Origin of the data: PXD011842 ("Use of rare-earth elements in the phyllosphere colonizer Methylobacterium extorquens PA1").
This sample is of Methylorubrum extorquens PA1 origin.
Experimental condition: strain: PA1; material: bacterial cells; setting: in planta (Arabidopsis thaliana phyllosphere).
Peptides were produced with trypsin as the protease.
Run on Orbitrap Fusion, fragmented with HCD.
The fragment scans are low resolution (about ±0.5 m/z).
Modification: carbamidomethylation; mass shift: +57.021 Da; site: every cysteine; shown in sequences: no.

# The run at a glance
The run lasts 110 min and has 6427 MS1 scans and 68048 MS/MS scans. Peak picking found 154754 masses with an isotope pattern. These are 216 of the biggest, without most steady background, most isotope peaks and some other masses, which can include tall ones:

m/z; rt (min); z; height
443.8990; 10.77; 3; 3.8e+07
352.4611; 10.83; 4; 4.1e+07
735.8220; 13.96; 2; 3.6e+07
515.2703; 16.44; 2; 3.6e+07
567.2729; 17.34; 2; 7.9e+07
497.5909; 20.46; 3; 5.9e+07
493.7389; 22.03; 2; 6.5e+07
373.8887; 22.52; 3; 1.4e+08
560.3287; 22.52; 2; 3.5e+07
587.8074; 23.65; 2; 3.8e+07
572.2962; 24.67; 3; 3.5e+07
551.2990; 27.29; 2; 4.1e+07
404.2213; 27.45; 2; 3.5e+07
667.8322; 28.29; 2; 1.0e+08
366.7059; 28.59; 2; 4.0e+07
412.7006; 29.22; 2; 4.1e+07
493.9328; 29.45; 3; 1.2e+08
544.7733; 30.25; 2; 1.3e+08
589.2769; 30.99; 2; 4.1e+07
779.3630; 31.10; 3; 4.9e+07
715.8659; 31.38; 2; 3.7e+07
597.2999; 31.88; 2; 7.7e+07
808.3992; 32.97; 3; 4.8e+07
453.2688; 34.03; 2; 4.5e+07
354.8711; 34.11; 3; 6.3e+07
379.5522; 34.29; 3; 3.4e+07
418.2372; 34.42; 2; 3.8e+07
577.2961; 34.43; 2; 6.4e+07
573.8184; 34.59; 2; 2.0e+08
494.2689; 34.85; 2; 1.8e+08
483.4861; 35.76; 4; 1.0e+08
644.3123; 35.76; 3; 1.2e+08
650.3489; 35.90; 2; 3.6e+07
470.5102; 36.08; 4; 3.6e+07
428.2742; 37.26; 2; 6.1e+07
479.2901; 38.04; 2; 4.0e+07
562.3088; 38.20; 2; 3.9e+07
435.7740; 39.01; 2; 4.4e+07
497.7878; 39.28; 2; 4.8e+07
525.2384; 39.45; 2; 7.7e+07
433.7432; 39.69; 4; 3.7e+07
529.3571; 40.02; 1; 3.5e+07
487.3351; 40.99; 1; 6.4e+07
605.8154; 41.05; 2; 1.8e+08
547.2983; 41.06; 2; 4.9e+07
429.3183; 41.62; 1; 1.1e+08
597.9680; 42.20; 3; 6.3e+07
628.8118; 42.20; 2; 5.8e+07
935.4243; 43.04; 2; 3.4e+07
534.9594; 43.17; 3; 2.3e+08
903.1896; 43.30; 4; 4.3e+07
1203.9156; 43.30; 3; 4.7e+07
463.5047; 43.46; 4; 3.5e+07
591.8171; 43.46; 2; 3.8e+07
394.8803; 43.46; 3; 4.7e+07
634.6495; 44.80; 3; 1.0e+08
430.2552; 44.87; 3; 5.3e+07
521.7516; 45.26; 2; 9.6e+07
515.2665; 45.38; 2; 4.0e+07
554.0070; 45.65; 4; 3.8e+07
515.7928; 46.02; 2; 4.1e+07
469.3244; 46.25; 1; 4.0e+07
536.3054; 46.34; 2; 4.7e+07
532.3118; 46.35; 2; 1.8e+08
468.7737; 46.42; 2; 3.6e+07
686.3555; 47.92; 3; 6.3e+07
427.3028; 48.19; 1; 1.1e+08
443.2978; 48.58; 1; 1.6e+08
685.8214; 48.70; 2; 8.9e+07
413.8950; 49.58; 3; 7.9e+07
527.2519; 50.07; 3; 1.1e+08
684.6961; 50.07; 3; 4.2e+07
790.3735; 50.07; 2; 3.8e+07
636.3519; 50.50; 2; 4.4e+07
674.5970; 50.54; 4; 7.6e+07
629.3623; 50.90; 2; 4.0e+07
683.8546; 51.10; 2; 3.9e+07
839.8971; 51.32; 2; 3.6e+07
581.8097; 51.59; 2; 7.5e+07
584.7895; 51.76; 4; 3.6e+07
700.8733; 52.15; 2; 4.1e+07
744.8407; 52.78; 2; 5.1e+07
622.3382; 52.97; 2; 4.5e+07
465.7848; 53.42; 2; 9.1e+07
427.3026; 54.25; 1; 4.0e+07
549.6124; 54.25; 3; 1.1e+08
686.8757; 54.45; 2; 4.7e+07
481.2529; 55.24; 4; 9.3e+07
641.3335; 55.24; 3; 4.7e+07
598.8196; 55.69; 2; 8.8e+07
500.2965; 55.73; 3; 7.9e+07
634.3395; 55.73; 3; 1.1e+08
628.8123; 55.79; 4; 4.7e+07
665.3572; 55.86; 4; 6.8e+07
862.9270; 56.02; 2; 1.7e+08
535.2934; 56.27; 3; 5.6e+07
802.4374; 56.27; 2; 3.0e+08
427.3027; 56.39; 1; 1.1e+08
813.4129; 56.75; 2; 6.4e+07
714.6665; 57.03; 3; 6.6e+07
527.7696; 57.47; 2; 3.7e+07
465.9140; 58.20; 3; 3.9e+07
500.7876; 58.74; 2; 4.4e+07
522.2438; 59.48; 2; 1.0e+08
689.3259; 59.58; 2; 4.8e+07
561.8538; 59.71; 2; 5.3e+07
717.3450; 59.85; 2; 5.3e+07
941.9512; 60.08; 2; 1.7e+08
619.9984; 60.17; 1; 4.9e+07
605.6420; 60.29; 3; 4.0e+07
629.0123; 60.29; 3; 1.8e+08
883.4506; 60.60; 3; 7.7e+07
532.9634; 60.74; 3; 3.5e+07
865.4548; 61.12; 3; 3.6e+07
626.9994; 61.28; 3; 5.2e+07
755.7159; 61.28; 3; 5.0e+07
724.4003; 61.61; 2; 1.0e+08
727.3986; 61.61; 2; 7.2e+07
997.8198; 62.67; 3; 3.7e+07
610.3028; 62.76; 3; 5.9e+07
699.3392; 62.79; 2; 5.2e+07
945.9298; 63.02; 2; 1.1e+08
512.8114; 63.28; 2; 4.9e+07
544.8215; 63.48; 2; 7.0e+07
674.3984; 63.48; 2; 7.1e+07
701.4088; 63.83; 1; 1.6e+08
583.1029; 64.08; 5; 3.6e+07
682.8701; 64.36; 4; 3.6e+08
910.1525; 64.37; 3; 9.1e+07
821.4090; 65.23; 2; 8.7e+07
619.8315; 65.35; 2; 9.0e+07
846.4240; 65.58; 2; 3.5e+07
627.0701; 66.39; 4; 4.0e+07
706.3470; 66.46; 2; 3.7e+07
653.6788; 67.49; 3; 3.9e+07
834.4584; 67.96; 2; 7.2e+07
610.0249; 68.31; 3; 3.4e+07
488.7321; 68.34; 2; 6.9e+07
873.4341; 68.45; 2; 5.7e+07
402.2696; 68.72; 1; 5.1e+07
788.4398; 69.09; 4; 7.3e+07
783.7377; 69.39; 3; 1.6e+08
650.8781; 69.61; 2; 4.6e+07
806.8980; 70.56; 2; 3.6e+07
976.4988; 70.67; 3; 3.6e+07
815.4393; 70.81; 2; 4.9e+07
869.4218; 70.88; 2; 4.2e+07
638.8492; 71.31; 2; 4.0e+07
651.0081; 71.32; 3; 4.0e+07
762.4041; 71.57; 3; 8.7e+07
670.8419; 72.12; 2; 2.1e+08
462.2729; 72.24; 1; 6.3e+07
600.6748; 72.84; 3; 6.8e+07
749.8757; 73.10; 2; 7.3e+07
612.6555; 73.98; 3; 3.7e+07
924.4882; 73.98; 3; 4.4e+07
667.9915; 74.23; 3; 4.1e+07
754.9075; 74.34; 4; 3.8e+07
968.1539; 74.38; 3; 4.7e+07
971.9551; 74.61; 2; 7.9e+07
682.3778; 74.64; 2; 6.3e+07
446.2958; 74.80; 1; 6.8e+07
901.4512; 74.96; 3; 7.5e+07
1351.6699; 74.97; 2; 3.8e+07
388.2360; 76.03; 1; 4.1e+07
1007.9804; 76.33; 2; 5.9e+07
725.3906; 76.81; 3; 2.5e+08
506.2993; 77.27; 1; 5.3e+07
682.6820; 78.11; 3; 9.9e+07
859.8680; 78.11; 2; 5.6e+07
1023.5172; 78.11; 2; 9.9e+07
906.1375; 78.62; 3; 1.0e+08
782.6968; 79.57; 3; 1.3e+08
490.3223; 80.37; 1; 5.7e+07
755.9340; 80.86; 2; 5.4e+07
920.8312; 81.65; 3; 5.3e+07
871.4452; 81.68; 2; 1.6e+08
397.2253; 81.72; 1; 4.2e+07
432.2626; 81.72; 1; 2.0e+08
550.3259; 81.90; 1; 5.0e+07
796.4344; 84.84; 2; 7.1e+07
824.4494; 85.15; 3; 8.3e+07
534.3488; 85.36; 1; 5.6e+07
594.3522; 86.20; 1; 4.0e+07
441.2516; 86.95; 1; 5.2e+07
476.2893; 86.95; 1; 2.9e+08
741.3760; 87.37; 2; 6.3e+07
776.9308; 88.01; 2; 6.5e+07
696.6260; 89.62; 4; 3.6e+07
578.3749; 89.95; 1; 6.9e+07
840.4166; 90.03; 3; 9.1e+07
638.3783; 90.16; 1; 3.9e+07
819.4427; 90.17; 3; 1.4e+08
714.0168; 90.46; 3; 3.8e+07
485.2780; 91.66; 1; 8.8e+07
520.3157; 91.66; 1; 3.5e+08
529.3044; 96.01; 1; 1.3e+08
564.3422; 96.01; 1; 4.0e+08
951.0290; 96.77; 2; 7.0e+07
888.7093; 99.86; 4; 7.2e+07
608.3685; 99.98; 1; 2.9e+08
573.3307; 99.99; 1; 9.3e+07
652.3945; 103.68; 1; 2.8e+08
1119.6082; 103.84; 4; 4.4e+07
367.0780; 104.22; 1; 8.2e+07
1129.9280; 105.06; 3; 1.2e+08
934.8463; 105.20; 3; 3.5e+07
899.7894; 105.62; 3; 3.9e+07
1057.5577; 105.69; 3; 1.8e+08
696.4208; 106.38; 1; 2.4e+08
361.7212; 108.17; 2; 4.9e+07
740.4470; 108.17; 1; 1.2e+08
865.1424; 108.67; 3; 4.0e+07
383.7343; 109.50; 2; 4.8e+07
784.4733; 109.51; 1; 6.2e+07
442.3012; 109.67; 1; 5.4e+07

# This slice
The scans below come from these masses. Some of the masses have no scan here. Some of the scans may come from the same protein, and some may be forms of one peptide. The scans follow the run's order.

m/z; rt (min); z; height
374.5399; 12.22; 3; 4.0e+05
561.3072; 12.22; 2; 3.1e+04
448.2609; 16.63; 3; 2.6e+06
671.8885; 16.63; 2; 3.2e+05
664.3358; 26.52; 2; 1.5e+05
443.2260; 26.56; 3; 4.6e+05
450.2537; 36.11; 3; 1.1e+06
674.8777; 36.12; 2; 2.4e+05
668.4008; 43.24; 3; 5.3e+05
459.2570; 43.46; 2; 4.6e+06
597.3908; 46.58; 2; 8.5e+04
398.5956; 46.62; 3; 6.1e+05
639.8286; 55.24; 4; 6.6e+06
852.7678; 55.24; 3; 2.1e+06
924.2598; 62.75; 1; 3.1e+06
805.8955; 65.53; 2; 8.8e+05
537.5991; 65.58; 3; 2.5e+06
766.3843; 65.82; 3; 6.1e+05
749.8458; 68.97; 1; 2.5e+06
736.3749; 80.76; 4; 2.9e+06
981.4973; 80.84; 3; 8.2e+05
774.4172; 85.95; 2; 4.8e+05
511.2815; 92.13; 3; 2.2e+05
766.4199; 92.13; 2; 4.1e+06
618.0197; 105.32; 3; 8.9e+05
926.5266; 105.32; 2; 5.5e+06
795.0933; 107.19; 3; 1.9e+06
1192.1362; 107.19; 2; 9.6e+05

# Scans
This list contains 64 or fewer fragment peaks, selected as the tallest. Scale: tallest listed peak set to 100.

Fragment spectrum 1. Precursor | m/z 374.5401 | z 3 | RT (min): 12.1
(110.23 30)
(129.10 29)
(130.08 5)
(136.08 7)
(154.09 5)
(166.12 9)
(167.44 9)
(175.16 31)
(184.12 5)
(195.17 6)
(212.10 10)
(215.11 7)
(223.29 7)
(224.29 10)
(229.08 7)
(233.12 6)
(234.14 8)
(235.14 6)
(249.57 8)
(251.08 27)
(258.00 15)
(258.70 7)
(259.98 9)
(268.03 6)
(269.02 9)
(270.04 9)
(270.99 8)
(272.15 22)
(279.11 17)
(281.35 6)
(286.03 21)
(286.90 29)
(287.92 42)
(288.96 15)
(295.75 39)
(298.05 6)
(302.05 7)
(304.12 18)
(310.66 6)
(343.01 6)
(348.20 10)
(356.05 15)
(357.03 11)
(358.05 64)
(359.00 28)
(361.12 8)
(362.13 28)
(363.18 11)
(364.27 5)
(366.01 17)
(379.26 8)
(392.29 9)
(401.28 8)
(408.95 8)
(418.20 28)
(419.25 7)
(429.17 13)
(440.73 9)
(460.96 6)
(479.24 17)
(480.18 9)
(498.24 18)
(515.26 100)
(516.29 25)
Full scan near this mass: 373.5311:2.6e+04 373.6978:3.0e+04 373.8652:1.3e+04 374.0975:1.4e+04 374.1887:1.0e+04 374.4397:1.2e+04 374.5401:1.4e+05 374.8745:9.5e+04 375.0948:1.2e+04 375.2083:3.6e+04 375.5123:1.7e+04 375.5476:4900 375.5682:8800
Marked peaks:
ion	m/z
Imm-H	110.23
y1	175.16
y2	304.12
b3	379.26
y3	418.20
y3 13C	419.25
y7 2+	440.73
y4	515.26
y4 13C	516.29
Peptide candidates:
1. KIHLDPNER: very strong, 99%
Source protein: Large ribosomal subunit assembly factor BipA (typA, A0A1S1P7R4, Methylorubrum extorquens)

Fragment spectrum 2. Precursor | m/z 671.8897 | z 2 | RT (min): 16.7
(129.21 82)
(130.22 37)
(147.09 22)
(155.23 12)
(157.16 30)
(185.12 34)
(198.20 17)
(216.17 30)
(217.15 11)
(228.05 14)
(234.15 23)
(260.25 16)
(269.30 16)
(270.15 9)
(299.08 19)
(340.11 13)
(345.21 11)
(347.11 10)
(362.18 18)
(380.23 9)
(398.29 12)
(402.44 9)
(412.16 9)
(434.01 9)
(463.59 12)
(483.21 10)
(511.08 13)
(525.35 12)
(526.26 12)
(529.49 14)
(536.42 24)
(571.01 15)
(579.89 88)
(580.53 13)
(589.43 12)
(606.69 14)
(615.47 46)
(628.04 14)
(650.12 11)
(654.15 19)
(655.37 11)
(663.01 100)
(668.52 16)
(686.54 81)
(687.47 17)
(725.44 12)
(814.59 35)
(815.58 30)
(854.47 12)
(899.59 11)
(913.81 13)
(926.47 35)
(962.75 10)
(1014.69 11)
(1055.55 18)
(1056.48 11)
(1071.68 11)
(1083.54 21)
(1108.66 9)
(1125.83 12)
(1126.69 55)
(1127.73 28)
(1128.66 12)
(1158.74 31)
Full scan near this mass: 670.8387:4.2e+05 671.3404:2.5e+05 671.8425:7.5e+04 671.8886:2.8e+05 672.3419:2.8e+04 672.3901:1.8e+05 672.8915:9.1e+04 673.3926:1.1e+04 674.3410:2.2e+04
Marked peaks:
ion	m/z
y1-H2O	129.21
y1	147.09
a2	157.16
b2	185.12
y2	260.25
y3	347.11
b5-H2O	412.16
b6	529.49
y10 2+	536.42
y11 2+	579.89
y5	589.43
y12 2+	615.47
prec-H2O 2+	663.01
y6	686.54
y6 13C	687.47
y7	814.59
y8	913.81
y9	1014.69
y10	1071.68
b11	1083.54
y11	1158.74
Peptide candidates:
1. IASGTVKPNQSIK: very strong, 99%
Source protein: Large ribosomal subunit assembly factor BipA (typA, A0A1S1P7R4, Methylorubrum extorquens)

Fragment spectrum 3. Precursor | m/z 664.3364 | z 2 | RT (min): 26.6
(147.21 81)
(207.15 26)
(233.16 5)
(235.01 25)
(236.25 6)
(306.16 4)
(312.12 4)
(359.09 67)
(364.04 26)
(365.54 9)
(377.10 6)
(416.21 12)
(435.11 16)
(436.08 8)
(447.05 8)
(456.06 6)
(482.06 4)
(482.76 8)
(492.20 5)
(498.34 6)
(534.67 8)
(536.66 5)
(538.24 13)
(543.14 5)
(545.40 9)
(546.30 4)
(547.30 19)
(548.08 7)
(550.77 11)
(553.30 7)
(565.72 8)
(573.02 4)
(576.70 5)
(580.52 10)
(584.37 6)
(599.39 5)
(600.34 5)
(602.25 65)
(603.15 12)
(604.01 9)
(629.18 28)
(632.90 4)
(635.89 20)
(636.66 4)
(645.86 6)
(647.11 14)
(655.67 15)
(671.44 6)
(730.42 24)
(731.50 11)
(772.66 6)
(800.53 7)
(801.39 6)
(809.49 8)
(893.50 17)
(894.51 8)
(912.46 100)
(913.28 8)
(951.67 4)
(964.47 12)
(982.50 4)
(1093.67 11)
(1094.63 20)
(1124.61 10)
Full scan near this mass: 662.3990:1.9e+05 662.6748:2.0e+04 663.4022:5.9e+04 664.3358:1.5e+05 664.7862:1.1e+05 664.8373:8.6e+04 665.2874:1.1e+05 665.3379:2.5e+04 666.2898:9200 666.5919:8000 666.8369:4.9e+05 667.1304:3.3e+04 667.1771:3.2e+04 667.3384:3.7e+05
Marked peaks:
ion	m/z
a2	207.15
b2	235.01
b3	364.04
y4	416.21
b4	435.11
y9 2+	482.76
y10-H2O 2+	538.24
y5	545.40
y10 2+	547.30
y6-H2O	584.37
y6	602.25
y6 13C	603.15
y7	730.42
y7 13C	731.50
y8	893.50
y8 13C	894.51
b8	912.46
b8 13C	913.28
y9	964.47
y10	1093.67
Peptide candidates:
1. AYEAYKGEIAGR: very strong, 99%
Source protein: Large ribosomal subunit assembly factor BipA (typA, A0A1S1P7R4, Methylorubrum extorquens)

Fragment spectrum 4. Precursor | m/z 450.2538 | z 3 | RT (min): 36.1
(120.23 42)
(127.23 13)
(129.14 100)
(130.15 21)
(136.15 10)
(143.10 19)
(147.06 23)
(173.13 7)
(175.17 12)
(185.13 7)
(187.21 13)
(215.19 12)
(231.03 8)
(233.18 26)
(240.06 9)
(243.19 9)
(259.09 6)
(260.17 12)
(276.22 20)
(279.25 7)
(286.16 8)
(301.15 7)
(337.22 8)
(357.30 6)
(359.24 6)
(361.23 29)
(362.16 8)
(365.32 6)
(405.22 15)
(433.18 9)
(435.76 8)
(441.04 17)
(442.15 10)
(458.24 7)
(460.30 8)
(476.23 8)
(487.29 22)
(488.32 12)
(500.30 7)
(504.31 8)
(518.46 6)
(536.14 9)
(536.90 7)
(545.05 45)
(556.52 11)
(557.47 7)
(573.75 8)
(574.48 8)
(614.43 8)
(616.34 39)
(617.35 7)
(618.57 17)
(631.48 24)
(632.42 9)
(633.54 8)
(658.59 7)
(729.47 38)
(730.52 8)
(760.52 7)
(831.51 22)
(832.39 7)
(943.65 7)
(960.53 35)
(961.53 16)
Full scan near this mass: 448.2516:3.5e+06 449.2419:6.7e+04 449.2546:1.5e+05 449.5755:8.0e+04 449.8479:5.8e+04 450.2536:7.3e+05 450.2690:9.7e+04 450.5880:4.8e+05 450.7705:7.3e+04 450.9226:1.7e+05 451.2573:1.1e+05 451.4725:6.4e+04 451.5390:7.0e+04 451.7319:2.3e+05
Marked peaks:
ion	m/z
Imm-F	120.23
y1-H2O	129.14
y1	147.06
a2	233.18
b2-H2O or y2-NH3	243.19
y2	260.17
y3	361.23
y3 13C	362.16
y4	460.30
b4-H2O	500.30
y10 2+	545.05
y5	574.48
y11 2+	618.57
y6	631.48
y6 13C	632.42
y7	760.52
y8	831.51
y8 13C	832.39
y9	960.53
y9 13C	961.53
Peptide candidates:
1. LFKEAEGNVTLK: very strong, 99%
Source protein: Large ribosomal subunit assembly factor BipA (typA, A0A1S1P7R4, Methylorubrum extorquens)

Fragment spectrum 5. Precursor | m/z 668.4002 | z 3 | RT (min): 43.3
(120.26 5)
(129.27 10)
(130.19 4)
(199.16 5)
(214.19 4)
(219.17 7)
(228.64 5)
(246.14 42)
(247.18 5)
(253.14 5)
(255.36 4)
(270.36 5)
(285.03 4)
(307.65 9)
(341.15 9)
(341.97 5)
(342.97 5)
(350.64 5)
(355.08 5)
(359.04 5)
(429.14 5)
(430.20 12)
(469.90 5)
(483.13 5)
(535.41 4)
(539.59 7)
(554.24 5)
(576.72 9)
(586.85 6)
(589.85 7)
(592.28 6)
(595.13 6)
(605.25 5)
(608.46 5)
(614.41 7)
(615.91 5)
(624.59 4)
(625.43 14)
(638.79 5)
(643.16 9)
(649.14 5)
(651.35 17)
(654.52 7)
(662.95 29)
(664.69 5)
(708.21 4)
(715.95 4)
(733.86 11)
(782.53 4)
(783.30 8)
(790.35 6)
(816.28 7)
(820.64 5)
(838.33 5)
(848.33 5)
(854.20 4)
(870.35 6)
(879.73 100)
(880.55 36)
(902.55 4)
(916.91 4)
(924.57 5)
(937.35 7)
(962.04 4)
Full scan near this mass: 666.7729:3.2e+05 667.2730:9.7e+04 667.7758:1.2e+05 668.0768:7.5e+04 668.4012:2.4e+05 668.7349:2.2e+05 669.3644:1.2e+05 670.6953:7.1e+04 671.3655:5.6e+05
Marked peaks:
ion	m/z
y2	246.14
y5 2+	307.65
y5	614.41
y13 2+	733.86
y14 2+	782.53
b8	820.64
b16 2+	879.73
Peptide candidates:
1. IGLRPIVAINKVDRPDAR: strong, 90%
Source protein: Large ribosomal subunit assembly factor BipA (typA, A0A1S1P7R4, Methylorubrum extorquens)

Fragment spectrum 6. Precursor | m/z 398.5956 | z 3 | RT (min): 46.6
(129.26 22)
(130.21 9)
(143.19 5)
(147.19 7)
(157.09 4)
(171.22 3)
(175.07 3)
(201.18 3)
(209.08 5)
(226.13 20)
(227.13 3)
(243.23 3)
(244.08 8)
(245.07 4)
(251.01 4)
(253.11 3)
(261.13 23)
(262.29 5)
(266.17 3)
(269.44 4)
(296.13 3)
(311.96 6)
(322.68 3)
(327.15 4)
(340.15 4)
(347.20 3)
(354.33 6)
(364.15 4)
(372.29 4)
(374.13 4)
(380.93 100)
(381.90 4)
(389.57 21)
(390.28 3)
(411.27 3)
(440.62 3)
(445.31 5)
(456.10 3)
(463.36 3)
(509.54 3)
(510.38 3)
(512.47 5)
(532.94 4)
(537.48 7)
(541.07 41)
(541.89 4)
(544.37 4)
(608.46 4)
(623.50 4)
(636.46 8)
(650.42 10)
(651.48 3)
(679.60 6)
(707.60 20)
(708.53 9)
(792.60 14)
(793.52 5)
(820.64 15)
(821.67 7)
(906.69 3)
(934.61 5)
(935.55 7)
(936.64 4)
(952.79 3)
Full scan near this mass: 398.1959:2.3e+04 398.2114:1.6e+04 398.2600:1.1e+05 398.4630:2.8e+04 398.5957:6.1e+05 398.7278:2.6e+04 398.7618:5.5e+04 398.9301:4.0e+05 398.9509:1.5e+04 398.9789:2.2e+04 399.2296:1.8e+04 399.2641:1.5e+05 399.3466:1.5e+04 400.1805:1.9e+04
Marked peaks:
ion	m/z
y1-H2O	129.26
a2	143.19
y1	147.19
b2	171.22
y2-H2O	243.23
y2-NH3	244.08
y2	261.13
y4	445.31
y9 2+	512.47
b5	537.48
y10 2+	541.07
y5	544.37
b6	650.42
b6 13C	651.48
b8	820.64
b8 13C	821.67
Peptide candidates:
1. IGLRPIVAINK: very strong, 99%
Source protein: Large ribosomal subunit assembly factor BipA (typA, A0A1S1P7R4, Methylorubrum extorquens)

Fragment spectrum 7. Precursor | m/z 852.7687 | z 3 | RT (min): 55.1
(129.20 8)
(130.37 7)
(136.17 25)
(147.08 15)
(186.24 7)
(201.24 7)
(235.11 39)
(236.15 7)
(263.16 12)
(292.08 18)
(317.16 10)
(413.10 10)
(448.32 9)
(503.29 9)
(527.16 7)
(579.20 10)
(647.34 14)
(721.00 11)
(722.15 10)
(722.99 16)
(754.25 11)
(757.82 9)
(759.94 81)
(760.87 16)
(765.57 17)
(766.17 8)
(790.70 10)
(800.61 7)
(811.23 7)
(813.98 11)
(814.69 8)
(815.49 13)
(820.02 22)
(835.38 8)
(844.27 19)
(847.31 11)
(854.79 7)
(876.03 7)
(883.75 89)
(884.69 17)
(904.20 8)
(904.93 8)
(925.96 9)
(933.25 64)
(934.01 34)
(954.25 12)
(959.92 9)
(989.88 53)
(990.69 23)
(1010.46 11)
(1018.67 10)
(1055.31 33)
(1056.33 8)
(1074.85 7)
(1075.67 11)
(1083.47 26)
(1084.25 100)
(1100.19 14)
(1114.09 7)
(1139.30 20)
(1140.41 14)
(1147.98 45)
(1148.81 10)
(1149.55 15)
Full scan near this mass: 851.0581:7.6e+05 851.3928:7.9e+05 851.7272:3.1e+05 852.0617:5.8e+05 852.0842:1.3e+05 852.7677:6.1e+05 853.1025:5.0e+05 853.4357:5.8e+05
Marked peaks:
ion	m/z
y1-H2O	129.20
Imm-Y	136.17
y1	147.08
a2	235.11
b2	263.16
b4	448.32
b5	579.20
y19 3+	722.99
b13 2+	757.82
y20 3+	765.57
y13 2+	790.70
y21 3+	820.02
y14 2+	854.79
y15 2+	883.75
y16 2+	933.25
y17 2+	989.88
y18 2+	1055.31
y19 2+	1083.47
y20 2+	1147.98
b20 2+	1149.55
Peptide candidates:
1. VYQGMIVGEHNRENDLEVNVLK: very strong, 99%
Source protein: Large ribosomal subunit assembly factor BipA (typA, A0A1S1P7R4, Methylorubrum extorquens)

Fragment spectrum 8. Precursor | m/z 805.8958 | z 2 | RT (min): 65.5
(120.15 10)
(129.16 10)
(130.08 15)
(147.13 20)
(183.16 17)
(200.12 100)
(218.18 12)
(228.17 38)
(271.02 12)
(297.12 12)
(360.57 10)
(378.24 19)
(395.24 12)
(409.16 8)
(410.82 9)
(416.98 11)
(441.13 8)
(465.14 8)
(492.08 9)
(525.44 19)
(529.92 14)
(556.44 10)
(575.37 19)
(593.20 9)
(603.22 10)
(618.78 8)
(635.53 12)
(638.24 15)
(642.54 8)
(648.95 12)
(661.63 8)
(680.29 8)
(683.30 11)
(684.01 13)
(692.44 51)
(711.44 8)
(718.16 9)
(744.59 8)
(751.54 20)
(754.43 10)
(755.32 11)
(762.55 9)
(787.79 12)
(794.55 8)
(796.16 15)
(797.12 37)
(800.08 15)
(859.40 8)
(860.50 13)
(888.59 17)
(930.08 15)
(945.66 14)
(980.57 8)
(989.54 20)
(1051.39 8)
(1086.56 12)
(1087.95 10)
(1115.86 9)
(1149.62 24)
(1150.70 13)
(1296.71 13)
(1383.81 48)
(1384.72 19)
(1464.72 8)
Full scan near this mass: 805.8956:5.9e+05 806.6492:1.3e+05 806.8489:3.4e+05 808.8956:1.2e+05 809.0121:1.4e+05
Marked peaks:
ion	m/z
Imm-F	120.15
y1-H2O	129.16
y1-NH3	130.08
y1	147.13
a2	200.12
y2	218.18
b2	228.17
b3-H2O	297.12
y3	378.24
y4	525.44
y9 2+	575.37
y5	638.24
y10 2+	648.95
y11 2+	692.44
y6	751.54
prec-H2O 2+	797.12
b7	860.50
y7	888.59
y8	989.54
b9	1086.56
y9	1149.62
y9 13C	1150.70
y10	1296.71
y11	1383.81
y11 13C	1384.72
b12	1464.72
Peptide candidates:
1. NISFCTHLLFCAK: very strong, 99%
Source protein: Phosphate-specific transport system accessory protein PhoU (Mchl_5184, B7KVL1, Methylorubrum extorquens)

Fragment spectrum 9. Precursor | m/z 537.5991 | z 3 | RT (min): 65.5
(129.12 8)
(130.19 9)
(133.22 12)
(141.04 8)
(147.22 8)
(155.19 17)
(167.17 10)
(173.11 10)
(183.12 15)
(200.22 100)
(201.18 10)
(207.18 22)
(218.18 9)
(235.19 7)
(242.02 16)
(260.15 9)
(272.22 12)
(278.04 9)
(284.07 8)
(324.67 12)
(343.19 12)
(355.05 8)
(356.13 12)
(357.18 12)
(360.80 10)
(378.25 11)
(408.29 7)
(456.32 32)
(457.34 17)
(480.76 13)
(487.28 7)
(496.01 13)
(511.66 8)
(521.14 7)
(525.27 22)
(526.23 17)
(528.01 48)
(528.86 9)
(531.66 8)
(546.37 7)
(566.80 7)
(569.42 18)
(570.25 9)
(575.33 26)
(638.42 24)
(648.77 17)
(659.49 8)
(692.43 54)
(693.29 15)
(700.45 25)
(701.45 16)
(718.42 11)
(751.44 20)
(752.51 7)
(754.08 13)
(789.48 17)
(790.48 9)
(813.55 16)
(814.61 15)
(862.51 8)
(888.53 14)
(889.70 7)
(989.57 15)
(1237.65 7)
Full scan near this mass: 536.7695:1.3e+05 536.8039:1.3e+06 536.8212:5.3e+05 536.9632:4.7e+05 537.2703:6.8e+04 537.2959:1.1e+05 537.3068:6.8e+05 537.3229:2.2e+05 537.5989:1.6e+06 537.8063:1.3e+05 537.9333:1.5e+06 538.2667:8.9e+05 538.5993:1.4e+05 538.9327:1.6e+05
The same neutral mass as scan 8, in a different charge state and at about the same time. Shared peaks include scan 8's y4, y5, y6, y7, y8, y9 2+, y10 2+ and y11 2+.
Marked peaks:
ion	m/z
y1-H2O	129.12
y1	147.22
a2 or y2-H2O	200.22
y2	218.18
y3	378.25
y11-H2O 3+ or y11-NH3 3+	456.32
b8 2+	487.28
y4	525.27
prec-H2O 3+	531.66
y9 2+	575.33
y5	638.42
y10 2+	648.77
y11 2+	692.43
y6	751.44
y6 13C	752.51
y7	888.53
y7 13C	889.70
y8	989.57
Peptide candidates:
1. NISFCTHLLFCAK: very strong, 99%
Source protein: Phosphate-specific transport system accessory protein PhoU (Mchl_5184, B7KVL1, Methylorubrum extorquens)

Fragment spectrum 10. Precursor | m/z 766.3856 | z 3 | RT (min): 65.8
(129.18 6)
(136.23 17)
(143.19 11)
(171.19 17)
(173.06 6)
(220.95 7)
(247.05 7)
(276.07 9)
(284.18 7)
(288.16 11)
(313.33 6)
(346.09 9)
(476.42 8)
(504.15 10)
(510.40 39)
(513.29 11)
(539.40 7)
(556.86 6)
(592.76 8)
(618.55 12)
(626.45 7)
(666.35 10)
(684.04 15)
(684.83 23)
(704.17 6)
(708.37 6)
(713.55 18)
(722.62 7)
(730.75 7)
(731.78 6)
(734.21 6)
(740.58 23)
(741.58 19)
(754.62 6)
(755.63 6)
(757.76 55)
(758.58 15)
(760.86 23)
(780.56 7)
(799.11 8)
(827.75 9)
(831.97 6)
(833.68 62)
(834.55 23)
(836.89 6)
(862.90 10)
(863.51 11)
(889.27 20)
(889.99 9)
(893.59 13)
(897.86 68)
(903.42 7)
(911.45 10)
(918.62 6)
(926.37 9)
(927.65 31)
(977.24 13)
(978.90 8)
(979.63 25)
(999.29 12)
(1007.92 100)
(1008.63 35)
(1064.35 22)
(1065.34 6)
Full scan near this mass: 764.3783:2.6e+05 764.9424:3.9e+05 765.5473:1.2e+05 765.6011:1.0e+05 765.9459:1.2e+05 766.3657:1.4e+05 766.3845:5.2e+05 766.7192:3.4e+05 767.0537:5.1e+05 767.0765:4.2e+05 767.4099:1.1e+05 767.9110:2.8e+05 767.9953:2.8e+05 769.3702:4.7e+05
Marked peaks:
ion	m/z
Imm-Y	136.23
a2	143.19
b2	171.19
b3	284.18
b5	504.15
y9 2+	510.40
y11 2+	618.55
y12 2+	684.04
y13 2+	740.58
y15 2+	833.68
y16 2+	897.86
y8	918.62
y17 2+	978.90
y18 2+	1007.92
y19 2+	1064.35
Peptide candidates:
1. GLIGYQGELMTDTRGTAIMNR: very strong, 99%
Source protein: Large ribosomal subunit assembly factor BipA (typA, A0A1S1P7R4, Methylorubrum extorquens)

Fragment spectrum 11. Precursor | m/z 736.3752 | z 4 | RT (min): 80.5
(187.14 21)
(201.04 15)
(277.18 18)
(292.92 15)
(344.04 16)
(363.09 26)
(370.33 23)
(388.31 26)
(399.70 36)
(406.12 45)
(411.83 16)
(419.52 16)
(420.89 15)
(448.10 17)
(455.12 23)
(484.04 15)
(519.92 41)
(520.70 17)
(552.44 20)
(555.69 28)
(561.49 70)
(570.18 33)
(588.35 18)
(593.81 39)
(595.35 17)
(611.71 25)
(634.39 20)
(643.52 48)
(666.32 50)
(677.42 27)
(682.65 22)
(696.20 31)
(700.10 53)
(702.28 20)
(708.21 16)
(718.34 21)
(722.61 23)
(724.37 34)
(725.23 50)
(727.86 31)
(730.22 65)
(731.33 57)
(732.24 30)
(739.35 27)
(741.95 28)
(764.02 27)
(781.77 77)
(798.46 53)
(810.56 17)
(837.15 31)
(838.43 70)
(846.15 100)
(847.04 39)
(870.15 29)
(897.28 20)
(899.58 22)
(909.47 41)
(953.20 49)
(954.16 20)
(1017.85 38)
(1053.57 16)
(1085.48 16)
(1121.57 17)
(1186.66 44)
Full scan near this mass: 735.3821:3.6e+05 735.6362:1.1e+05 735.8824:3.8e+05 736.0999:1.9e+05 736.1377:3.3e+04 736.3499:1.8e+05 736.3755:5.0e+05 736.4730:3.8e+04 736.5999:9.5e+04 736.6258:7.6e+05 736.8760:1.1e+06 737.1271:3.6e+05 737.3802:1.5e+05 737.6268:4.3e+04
Marked peaks:
ion	m/z
b7 2+	370.33
b10 2+	519.92
y11 2+	593.81
y12 2+	643.52
y13 2+	700.10
b7	739.35
b14-H2O 2+	764.02
y14 2+	781.77
y7	798.46
b8	838.43
y15 2+	846.15
b16-H2O 2+	870.15
y8	899.58
b9	909.47
y17 2+	953.20
y18 2+	1017.85
y10	1085.48
b21 2+ or b11-H2O	1121.57
y11	1186.66
Peptide candidates:
1. IGDHTTNVAETIEYLVTGETPTAERPK: very strong, 99%
Source protein: Phosphate-specific transport system accessory protein PhoU (Mchl_5184, B7KVL1, Methylorubrum extorquens)

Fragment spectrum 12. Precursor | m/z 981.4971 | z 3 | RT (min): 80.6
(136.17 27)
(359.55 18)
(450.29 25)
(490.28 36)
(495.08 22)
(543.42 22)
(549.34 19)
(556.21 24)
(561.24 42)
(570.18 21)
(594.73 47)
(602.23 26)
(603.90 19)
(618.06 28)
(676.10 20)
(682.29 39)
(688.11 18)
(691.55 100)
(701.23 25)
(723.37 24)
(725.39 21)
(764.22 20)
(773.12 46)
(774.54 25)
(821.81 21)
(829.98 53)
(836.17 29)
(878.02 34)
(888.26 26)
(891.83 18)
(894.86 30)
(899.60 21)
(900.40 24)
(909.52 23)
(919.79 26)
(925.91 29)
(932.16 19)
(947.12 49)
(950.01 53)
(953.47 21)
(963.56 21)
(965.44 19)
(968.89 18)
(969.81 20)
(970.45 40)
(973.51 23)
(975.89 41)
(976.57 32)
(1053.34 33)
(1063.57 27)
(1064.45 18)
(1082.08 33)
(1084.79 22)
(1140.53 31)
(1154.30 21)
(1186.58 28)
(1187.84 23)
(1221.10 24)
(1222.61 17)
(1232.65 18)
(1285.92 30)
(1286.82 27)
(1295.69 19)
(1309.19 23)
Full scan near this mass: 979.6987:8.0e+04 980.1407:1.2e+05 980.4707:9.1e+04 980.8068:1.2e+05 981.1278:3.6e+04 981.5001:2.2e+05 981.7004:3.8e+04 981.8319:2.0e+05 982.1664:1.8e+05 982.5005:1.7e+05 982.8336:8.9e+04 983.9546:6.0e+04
The same neutral mass as scan 11, at another charge and at about the same time. The peaks in common include scan 11's b9, y8, y11 and y17 2+.
Marked peaks:
ion	m/z
Imm-Y	136.17
y8 2+	450.29
y10 2+	543.42
b11 2+	570.18
y16 3+	602.23
b13 2+	691.55
y6	701.23
b14 2+	773.12
y8	899.60
b9	909.52
y17 2+	953.47
prec-H2O 3+	975.89
y19 2+	1053.34
y11	1186.58
y12	1285.92
y12 13C	1286.82
Peptide candidates:
1. IGDHTTNVAETIEYLVTGETPTAERPK: strong, 90%
Source protein: Phosphate-specific transport system accessory protein PhoU (Mchl_5184, B7KVL1, Methylorubrum extorquens)

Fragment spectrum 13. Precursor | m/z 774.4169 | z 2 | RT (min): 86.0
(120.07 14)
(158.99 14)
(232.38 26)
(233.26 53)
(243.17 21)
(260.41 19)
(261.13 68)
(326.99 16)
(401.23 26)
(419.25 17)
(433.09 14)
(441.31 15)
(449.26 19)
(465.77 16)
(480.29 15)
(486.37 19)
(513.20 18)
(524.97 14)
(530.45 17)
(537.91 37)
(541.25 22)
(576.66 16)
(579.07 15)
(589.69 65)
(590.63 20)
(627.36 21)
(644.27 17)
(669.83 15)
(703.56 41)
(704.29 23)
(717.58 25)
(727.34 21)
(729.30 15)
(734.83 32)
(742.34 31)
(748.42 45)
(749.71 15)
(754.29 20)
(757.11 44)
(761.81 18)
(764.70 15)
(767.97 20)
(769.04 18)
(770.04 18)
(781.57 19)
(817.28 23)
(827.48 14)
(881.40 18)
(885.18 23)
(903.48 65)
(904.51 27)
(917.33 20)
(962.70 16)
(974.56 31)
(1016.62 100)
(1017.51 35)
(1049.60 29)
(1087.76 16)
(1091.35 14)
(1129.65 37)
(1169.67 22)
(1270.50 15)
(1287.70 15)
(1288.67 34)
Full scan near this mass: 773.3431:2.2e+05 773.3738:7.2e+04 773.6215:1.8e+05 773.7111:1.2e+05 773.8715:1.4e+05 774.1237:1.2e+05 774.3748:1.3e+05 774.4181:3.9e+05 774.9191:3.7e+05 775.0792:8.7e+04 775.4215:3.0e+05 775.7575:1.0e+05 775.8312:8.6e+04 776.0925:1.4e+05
Marked peaks:
ion	m/z
y2	232.38
a2	233.26
b2-H2O	243.17
b2	261.13
b4-H2O	401.23
b4	419.25
y5	589.69
y5 13C	590.63
b6-H2O	627.36
y6	703.56
b8-H2O	827.48
y8	903.48
y8 13C	904.51
y9	1016.62
y9 13C	1017.51
y10	1129.65
y12	1287.70
Peptide candidates:
1. M(ox)LGTLLEANPFLGR: very strong, 99%
Source protein: Large ribosomal subunit assembly factor BipA (typA, A0A1S1P7R4, Methylorubrum extorquens)

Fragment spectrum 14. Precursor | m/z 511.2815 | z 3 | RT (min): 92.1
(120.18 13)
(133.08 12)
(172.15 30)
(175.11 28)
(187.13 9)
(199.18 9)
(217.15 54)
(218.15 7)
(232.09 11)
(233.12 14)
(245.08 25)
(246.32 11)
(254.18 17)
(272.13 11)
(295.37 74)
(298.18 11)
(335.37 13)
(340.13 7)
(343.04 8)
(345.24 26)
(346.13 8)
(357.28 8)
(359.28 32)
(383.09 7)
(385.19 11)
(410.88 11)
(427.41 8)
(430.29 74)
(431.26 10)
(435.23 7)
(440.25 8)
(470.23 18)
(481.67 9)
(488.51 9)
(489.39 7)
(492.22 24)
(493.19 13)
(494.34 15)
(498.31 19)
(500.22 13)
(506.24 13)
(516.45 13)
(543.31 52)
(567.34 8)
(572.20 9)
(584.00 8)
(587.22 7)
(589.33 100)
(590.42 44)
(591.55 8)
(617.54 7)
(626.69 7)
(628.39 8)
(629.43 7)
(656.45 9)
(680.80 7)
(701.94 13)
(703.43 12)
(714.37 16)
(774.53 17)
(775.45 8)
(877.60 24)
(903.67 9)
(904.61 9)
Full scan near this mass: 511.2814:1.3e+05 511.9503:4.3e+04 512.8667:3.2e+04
Against scan 13, the neutral mass is about 16.00 Da lighter. The peaks in common include that scan's y2, y5 and y6. Moved by the same mass: that scan's b2 to 245.08.
Marked peaks:
ion	m/z
Imm-F	120.18
y1	175.11
a2	217.15
y2	232.09
b2	245.08
y5 2+	295.37
y3	345.24
b4-H2O	385.19
y4	492.22
b5-H2O	498.31
y5	589.33
y5 13C	590.42
y6	703.43
y7	774.53
y7 13C	775.45
Peptide candidates:
1. MLGTLLEANPFLGR: very strong, 99%
Source protein: Large ribosomal subunit assembly factor BipA (typA, A0A1S1P7R4, Methylorubrum extorquens)

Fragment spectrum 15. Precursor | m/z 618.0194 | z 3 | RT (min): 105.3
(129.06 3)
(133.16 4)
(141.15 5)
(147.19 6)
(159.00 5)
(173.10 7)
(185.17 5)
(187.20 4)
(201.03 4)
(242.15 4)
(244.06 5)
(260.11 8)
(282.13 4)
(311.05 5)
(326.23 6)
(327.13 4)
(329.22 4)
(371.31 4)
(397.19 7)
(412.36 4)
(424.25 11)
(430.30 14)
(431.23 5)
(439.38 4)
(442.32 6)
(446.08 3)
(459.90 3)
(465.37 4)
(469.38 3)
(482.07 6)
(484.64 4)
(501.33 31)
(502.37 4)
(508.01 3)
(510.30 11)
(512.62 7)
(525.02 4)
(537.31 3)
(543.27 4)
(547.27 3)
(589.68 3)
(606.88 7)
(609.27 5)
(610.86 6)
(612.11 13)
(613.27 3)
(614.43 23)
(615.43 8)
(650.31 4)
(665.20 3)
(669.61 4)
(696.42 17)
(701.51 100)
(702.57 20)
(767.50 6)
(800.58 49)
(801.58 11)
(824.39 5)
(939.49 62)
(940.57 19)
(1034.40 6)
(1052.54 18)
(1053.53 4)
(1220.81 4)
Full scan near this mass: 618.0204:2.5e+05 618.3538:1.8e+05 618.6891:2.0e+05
Marked peaks:
ion	m/z
a2	141.15
y1	147.19
y3 2+	187.20
y2-H2O	242.15
y2	260.11
b3	282.13
b4	397.19
y4	430.30
y4 13C	431.23
y5	501.33
y5 13C	502.37
b5	510.30
y11 2+	543.27
b13-H2O 2+	610.86
prec-H2O 3+	612.11
y6	614.43
y6 13C	615.43
b7	696.42
y7	701.51
y7 13C	702.57
b8	767.50
y8	800.58
y8 13C	801.58
b9	824.39
b10	939.49
b10 13C	940.57
b11	1052.54
b11 13C	1053.53
Peptide candidates:
1. APIDIGEAGDIVSIAGLLK: very strong, 99%
Source protein: Large ribosomal subunit assembly factor BipA (typA, A0A1S1P7R4, Methylorubrum extorquens)

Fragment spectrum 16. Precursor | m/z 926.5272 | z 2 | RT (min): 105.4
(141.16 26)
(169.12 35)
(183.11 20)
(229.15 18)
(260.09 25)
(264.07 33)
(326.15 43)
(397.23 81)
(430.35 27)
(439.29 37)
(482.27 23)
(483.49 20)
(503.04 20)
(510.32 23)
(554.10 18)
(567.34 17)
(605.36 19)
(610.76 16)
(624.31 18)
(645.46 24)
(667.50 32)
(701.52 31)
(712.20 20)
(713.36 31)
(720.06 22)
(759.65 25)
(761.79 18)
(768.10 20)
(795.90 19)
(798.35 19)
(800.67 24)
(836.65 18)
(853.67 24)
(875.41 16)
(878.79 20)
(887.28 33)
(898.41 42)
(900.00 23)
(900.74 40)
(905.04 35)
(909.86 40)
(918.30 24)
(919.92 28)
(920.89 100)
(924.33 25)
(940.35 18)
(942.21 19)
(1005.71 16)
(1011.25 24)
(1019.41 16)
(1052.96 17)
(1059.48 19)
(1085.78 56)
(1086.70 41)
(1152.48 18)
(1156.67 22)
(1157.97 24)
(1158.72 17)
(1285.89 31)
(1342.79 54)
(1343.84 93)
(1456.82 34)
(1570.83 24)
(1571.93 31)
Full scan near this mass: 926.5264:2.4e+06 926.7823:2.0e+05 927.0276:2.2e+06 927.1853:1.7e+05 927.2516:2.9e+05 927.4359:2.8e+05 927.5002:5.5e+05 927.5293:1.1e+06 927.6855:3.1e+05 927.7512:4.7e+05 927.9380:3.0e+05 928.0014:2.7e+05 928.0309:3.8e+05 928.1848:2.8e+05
Same neutral mass as scan 15, at another charge and at about the same time. The peaks in common include that scan's b4, b5, y4, y7 and y8.
Marked peaks:
ion	m/z
a2	141.16
b2	169.12
b4	397.23
y4	430.35
a5	482.27
b5	510.32
b6	567.34
y7	701.52
y8	800.67
y11	1085.78
y11 13C	1086.70
y12	1156.67
y13	1285.89
y14	1342.79
y16	1570.83
Peptide candidates:
1. APIDIGEAGDIVSIAGLLK: very strong, 99%
Source protein: Large ribosomal subunit assembly factor BipA (typA, A0A1S1P7R4, Methylorubrum extorquens)

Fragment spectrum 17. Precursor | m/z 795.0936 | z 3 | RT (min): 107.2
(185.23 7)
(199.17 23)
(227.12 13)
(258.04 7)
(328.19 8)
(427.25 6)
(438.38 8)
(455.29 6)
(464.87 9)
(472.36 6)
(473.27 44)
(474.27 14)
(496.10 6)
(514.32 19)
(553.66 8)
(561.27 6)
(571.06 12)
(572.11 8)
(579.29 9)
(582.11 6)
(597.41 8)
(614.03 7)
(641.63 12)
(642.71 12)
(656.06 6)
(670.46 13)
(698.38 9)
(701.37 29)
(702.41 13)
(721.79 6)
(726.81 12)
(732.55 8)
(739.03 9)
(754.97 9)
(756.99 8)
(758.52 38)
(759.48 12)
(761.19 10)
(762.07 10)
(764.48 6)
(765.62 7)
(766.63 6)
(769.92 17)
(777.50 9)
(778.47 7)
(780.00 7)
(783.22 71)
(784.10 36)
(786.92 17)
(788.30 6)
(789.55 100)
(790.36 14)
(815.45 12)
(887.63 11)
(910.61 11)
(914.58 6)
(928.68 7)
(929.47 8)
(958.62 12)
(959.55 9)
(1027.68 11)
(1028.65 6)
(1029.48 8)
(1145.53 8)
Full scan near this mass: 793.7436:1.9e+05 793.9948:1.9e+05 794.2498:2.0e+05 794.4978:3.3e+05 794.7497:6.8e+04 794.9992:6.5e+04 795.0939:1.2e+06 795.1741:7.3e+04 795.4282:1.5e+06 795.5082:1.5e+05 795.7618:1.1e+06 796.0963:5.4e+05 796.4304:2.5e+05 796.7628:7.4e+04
Marked peaks:
ion	m/z
a2	199.17
b2	227.12
b4-H2O	427.25
y4-H2O	455.29
y4	473.27
y4 13C	474.27
b11 2+	571.06
b7-H2O	698.38
y6	701.37
y6 13C	702.41
y7	758.52
y7 13C	759.48
prec-H2O 3+	789.55
b8	815.45
y8	887.63
b9-H2O	910.61
b9	928.68
y9	958.62
b10	1027.68
b10 13C	1028.65
y10	1029.48
Peptide candidates:
1. ILSMVDGVIVLVDAAEGPMPQTK: strong, 90%
Source protein: Large ribosomal subunit assembly factor BipA (typA, A0A1S1P7R4, Methylorubrum extorquens)

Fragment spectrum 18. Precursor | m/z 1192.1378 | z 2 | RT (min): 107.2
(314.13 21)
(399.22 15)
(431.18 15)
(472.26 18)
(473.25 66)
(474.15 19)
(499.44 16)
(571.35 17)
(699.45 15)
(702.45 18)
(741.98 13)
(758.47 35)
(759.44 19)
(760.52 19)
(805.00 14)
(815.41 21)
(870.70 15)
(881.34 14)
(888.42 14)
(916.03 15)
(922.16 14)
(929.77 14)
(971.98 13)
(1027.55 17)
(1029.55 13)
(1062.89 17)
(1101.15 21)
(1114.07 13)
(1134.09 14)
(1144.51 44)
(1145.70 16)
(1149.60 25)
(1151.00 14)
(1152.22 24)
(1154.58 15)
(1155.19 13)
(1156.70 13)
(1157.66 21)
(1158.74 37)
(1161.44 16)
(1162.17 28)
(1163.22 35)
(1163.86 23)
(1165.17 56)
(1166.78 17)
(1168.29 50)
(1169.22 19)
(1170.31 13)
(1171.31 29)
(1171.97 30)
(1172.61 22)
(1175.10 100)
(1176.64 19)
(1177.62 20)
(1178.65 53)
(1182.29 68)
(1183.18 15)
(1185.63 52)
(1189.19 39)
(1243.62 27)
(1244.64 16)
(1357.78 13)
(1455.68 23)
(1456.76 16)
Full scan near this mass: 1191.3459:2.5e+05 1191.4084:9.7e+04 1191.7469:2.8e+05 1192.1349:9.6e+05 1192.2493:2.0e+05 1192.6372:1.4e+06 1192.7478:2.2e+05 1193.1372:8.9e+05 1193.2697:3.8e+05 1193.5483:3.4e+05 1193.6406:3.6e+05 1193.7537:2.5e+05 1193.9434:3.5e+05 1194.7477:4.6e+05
The same neutral mass as scan 17, in a different charge state and at about the same time. Shared peaks include scan 17's b8, b10, y4, y7 and y10.
Marked peaks:
ion	m/z
b3	314.13
y4	473.25
y4 13C	474.15
y7	758.47
y7 13C	759.44
b8	815.41
b10	1027.55
y10	1029.55
y11	1144.51
y11 13C	1145.70
y12	1243.62
y12 13C	1244.64
y14	1455.68
y14 13C	1456.76
Peptide candidates:
1. ILSMVDGVIVLVDAAEGPMPQTK: strong, 90%
Source protein: Large ribosomal subunit assembly factor BipA (typA, A0A1S1P7R4, Methylorubrum extorquens)

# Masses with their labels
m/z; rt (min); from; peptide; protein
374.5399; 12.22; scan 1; KIHLDPNER; typA
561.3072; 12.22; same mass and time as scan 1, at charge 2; KIHLDPNER; typA
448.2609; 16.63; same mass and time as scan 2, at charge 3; IASGTVKPNQSIK; typA
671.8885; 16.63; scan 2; IASGTVKPNQSIK; typA
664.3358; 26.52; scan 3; AYEAYKGEIAGR; typA
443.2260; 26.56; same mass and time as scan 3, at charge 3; AYEAYKGEIAGR; typA
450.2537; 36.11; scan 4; LFKEAEGNVTLK; typA
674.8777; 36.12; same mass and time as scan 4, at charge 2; LFKEAEGNVTLK; typA
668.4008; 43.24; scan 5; IGLRPIVAINKVDRPDAR; typA
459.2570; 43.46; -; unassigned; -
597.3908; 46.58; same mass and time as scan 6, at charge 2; IGLRPIVAINK; typA
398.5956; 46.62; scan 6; IGLRPIVAINK; typA
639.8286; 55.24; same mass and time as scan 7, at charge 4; VYQGMIVGEHNRENDLEVNVLK; typA
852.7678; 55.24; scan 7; VYQGMIVGEHNRENDLEVNVLK; typA
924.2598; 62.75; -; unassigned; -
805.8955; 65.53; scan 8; NISFCTHLLFCAK; Phosphate-specific transport system accessory protein PhoU (B7KVL1)
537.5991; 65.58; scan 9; NISFCTHLLFCAK; Phosphate-specific transport system accessory protein PhoU (B7KVL1)
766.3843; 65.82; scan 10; GLIGYQGELMTDTRGTAIMNR; typA
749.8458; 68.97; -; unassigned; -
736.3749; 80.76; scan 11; IGDHTTNVAETIEYLVTGETPTAERPK; Phosphate-specific transport system accessory protein PhoU (B7KVL1)
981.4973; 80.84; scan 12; IGDHTTNVAETIEYLVTGETPTAERPK; Phosphate-specific transport system accessory protein PhoU (B7KVL1)
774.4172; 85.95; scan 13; M(ox)LGTLLEANPFLGR; typA
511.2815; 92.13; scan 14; MLGTLLEANPFLGR; typA
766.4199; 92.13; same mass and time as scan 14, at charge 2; MLGTLLEANPFLGR; typA
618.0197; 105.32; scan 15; APIDIGEAGDIVSIAGLLK; typA
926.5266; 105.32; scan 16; APIDIGEAGDIVSIAGLLK; typA
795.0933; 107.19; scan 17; ILSMVDGVIVLVDAAEGPMPQTK; typA
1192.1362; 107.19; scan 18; ILSMVDGVIVLVDAAEGPMPQTK; typA

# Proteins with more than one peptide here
- Scans 1, 2, 3, 4, 5, 6, 7, 10, 13, 14, 15, 16, 17 and 18: 11 peptides of Large ribosomal subunit assembly factor BipA (typA, A0A1S1P7R4, Methylorubrum extorquens). These scans cover residues 86-108, 117-134, 205-218, 224-236, 262-280, 334-345, 447-467, 471-482, 517-538 and 588-596 of its 608 residues.
- Scans 8, 9, 11 and 12: 2 peptides of Phosphate-specific transport system accessory protein PhoU (Mchl_5184, B7KVL1, Methylorubrum extorquens). These scans cover residues 181-193 and 198-224 of its 237 residues.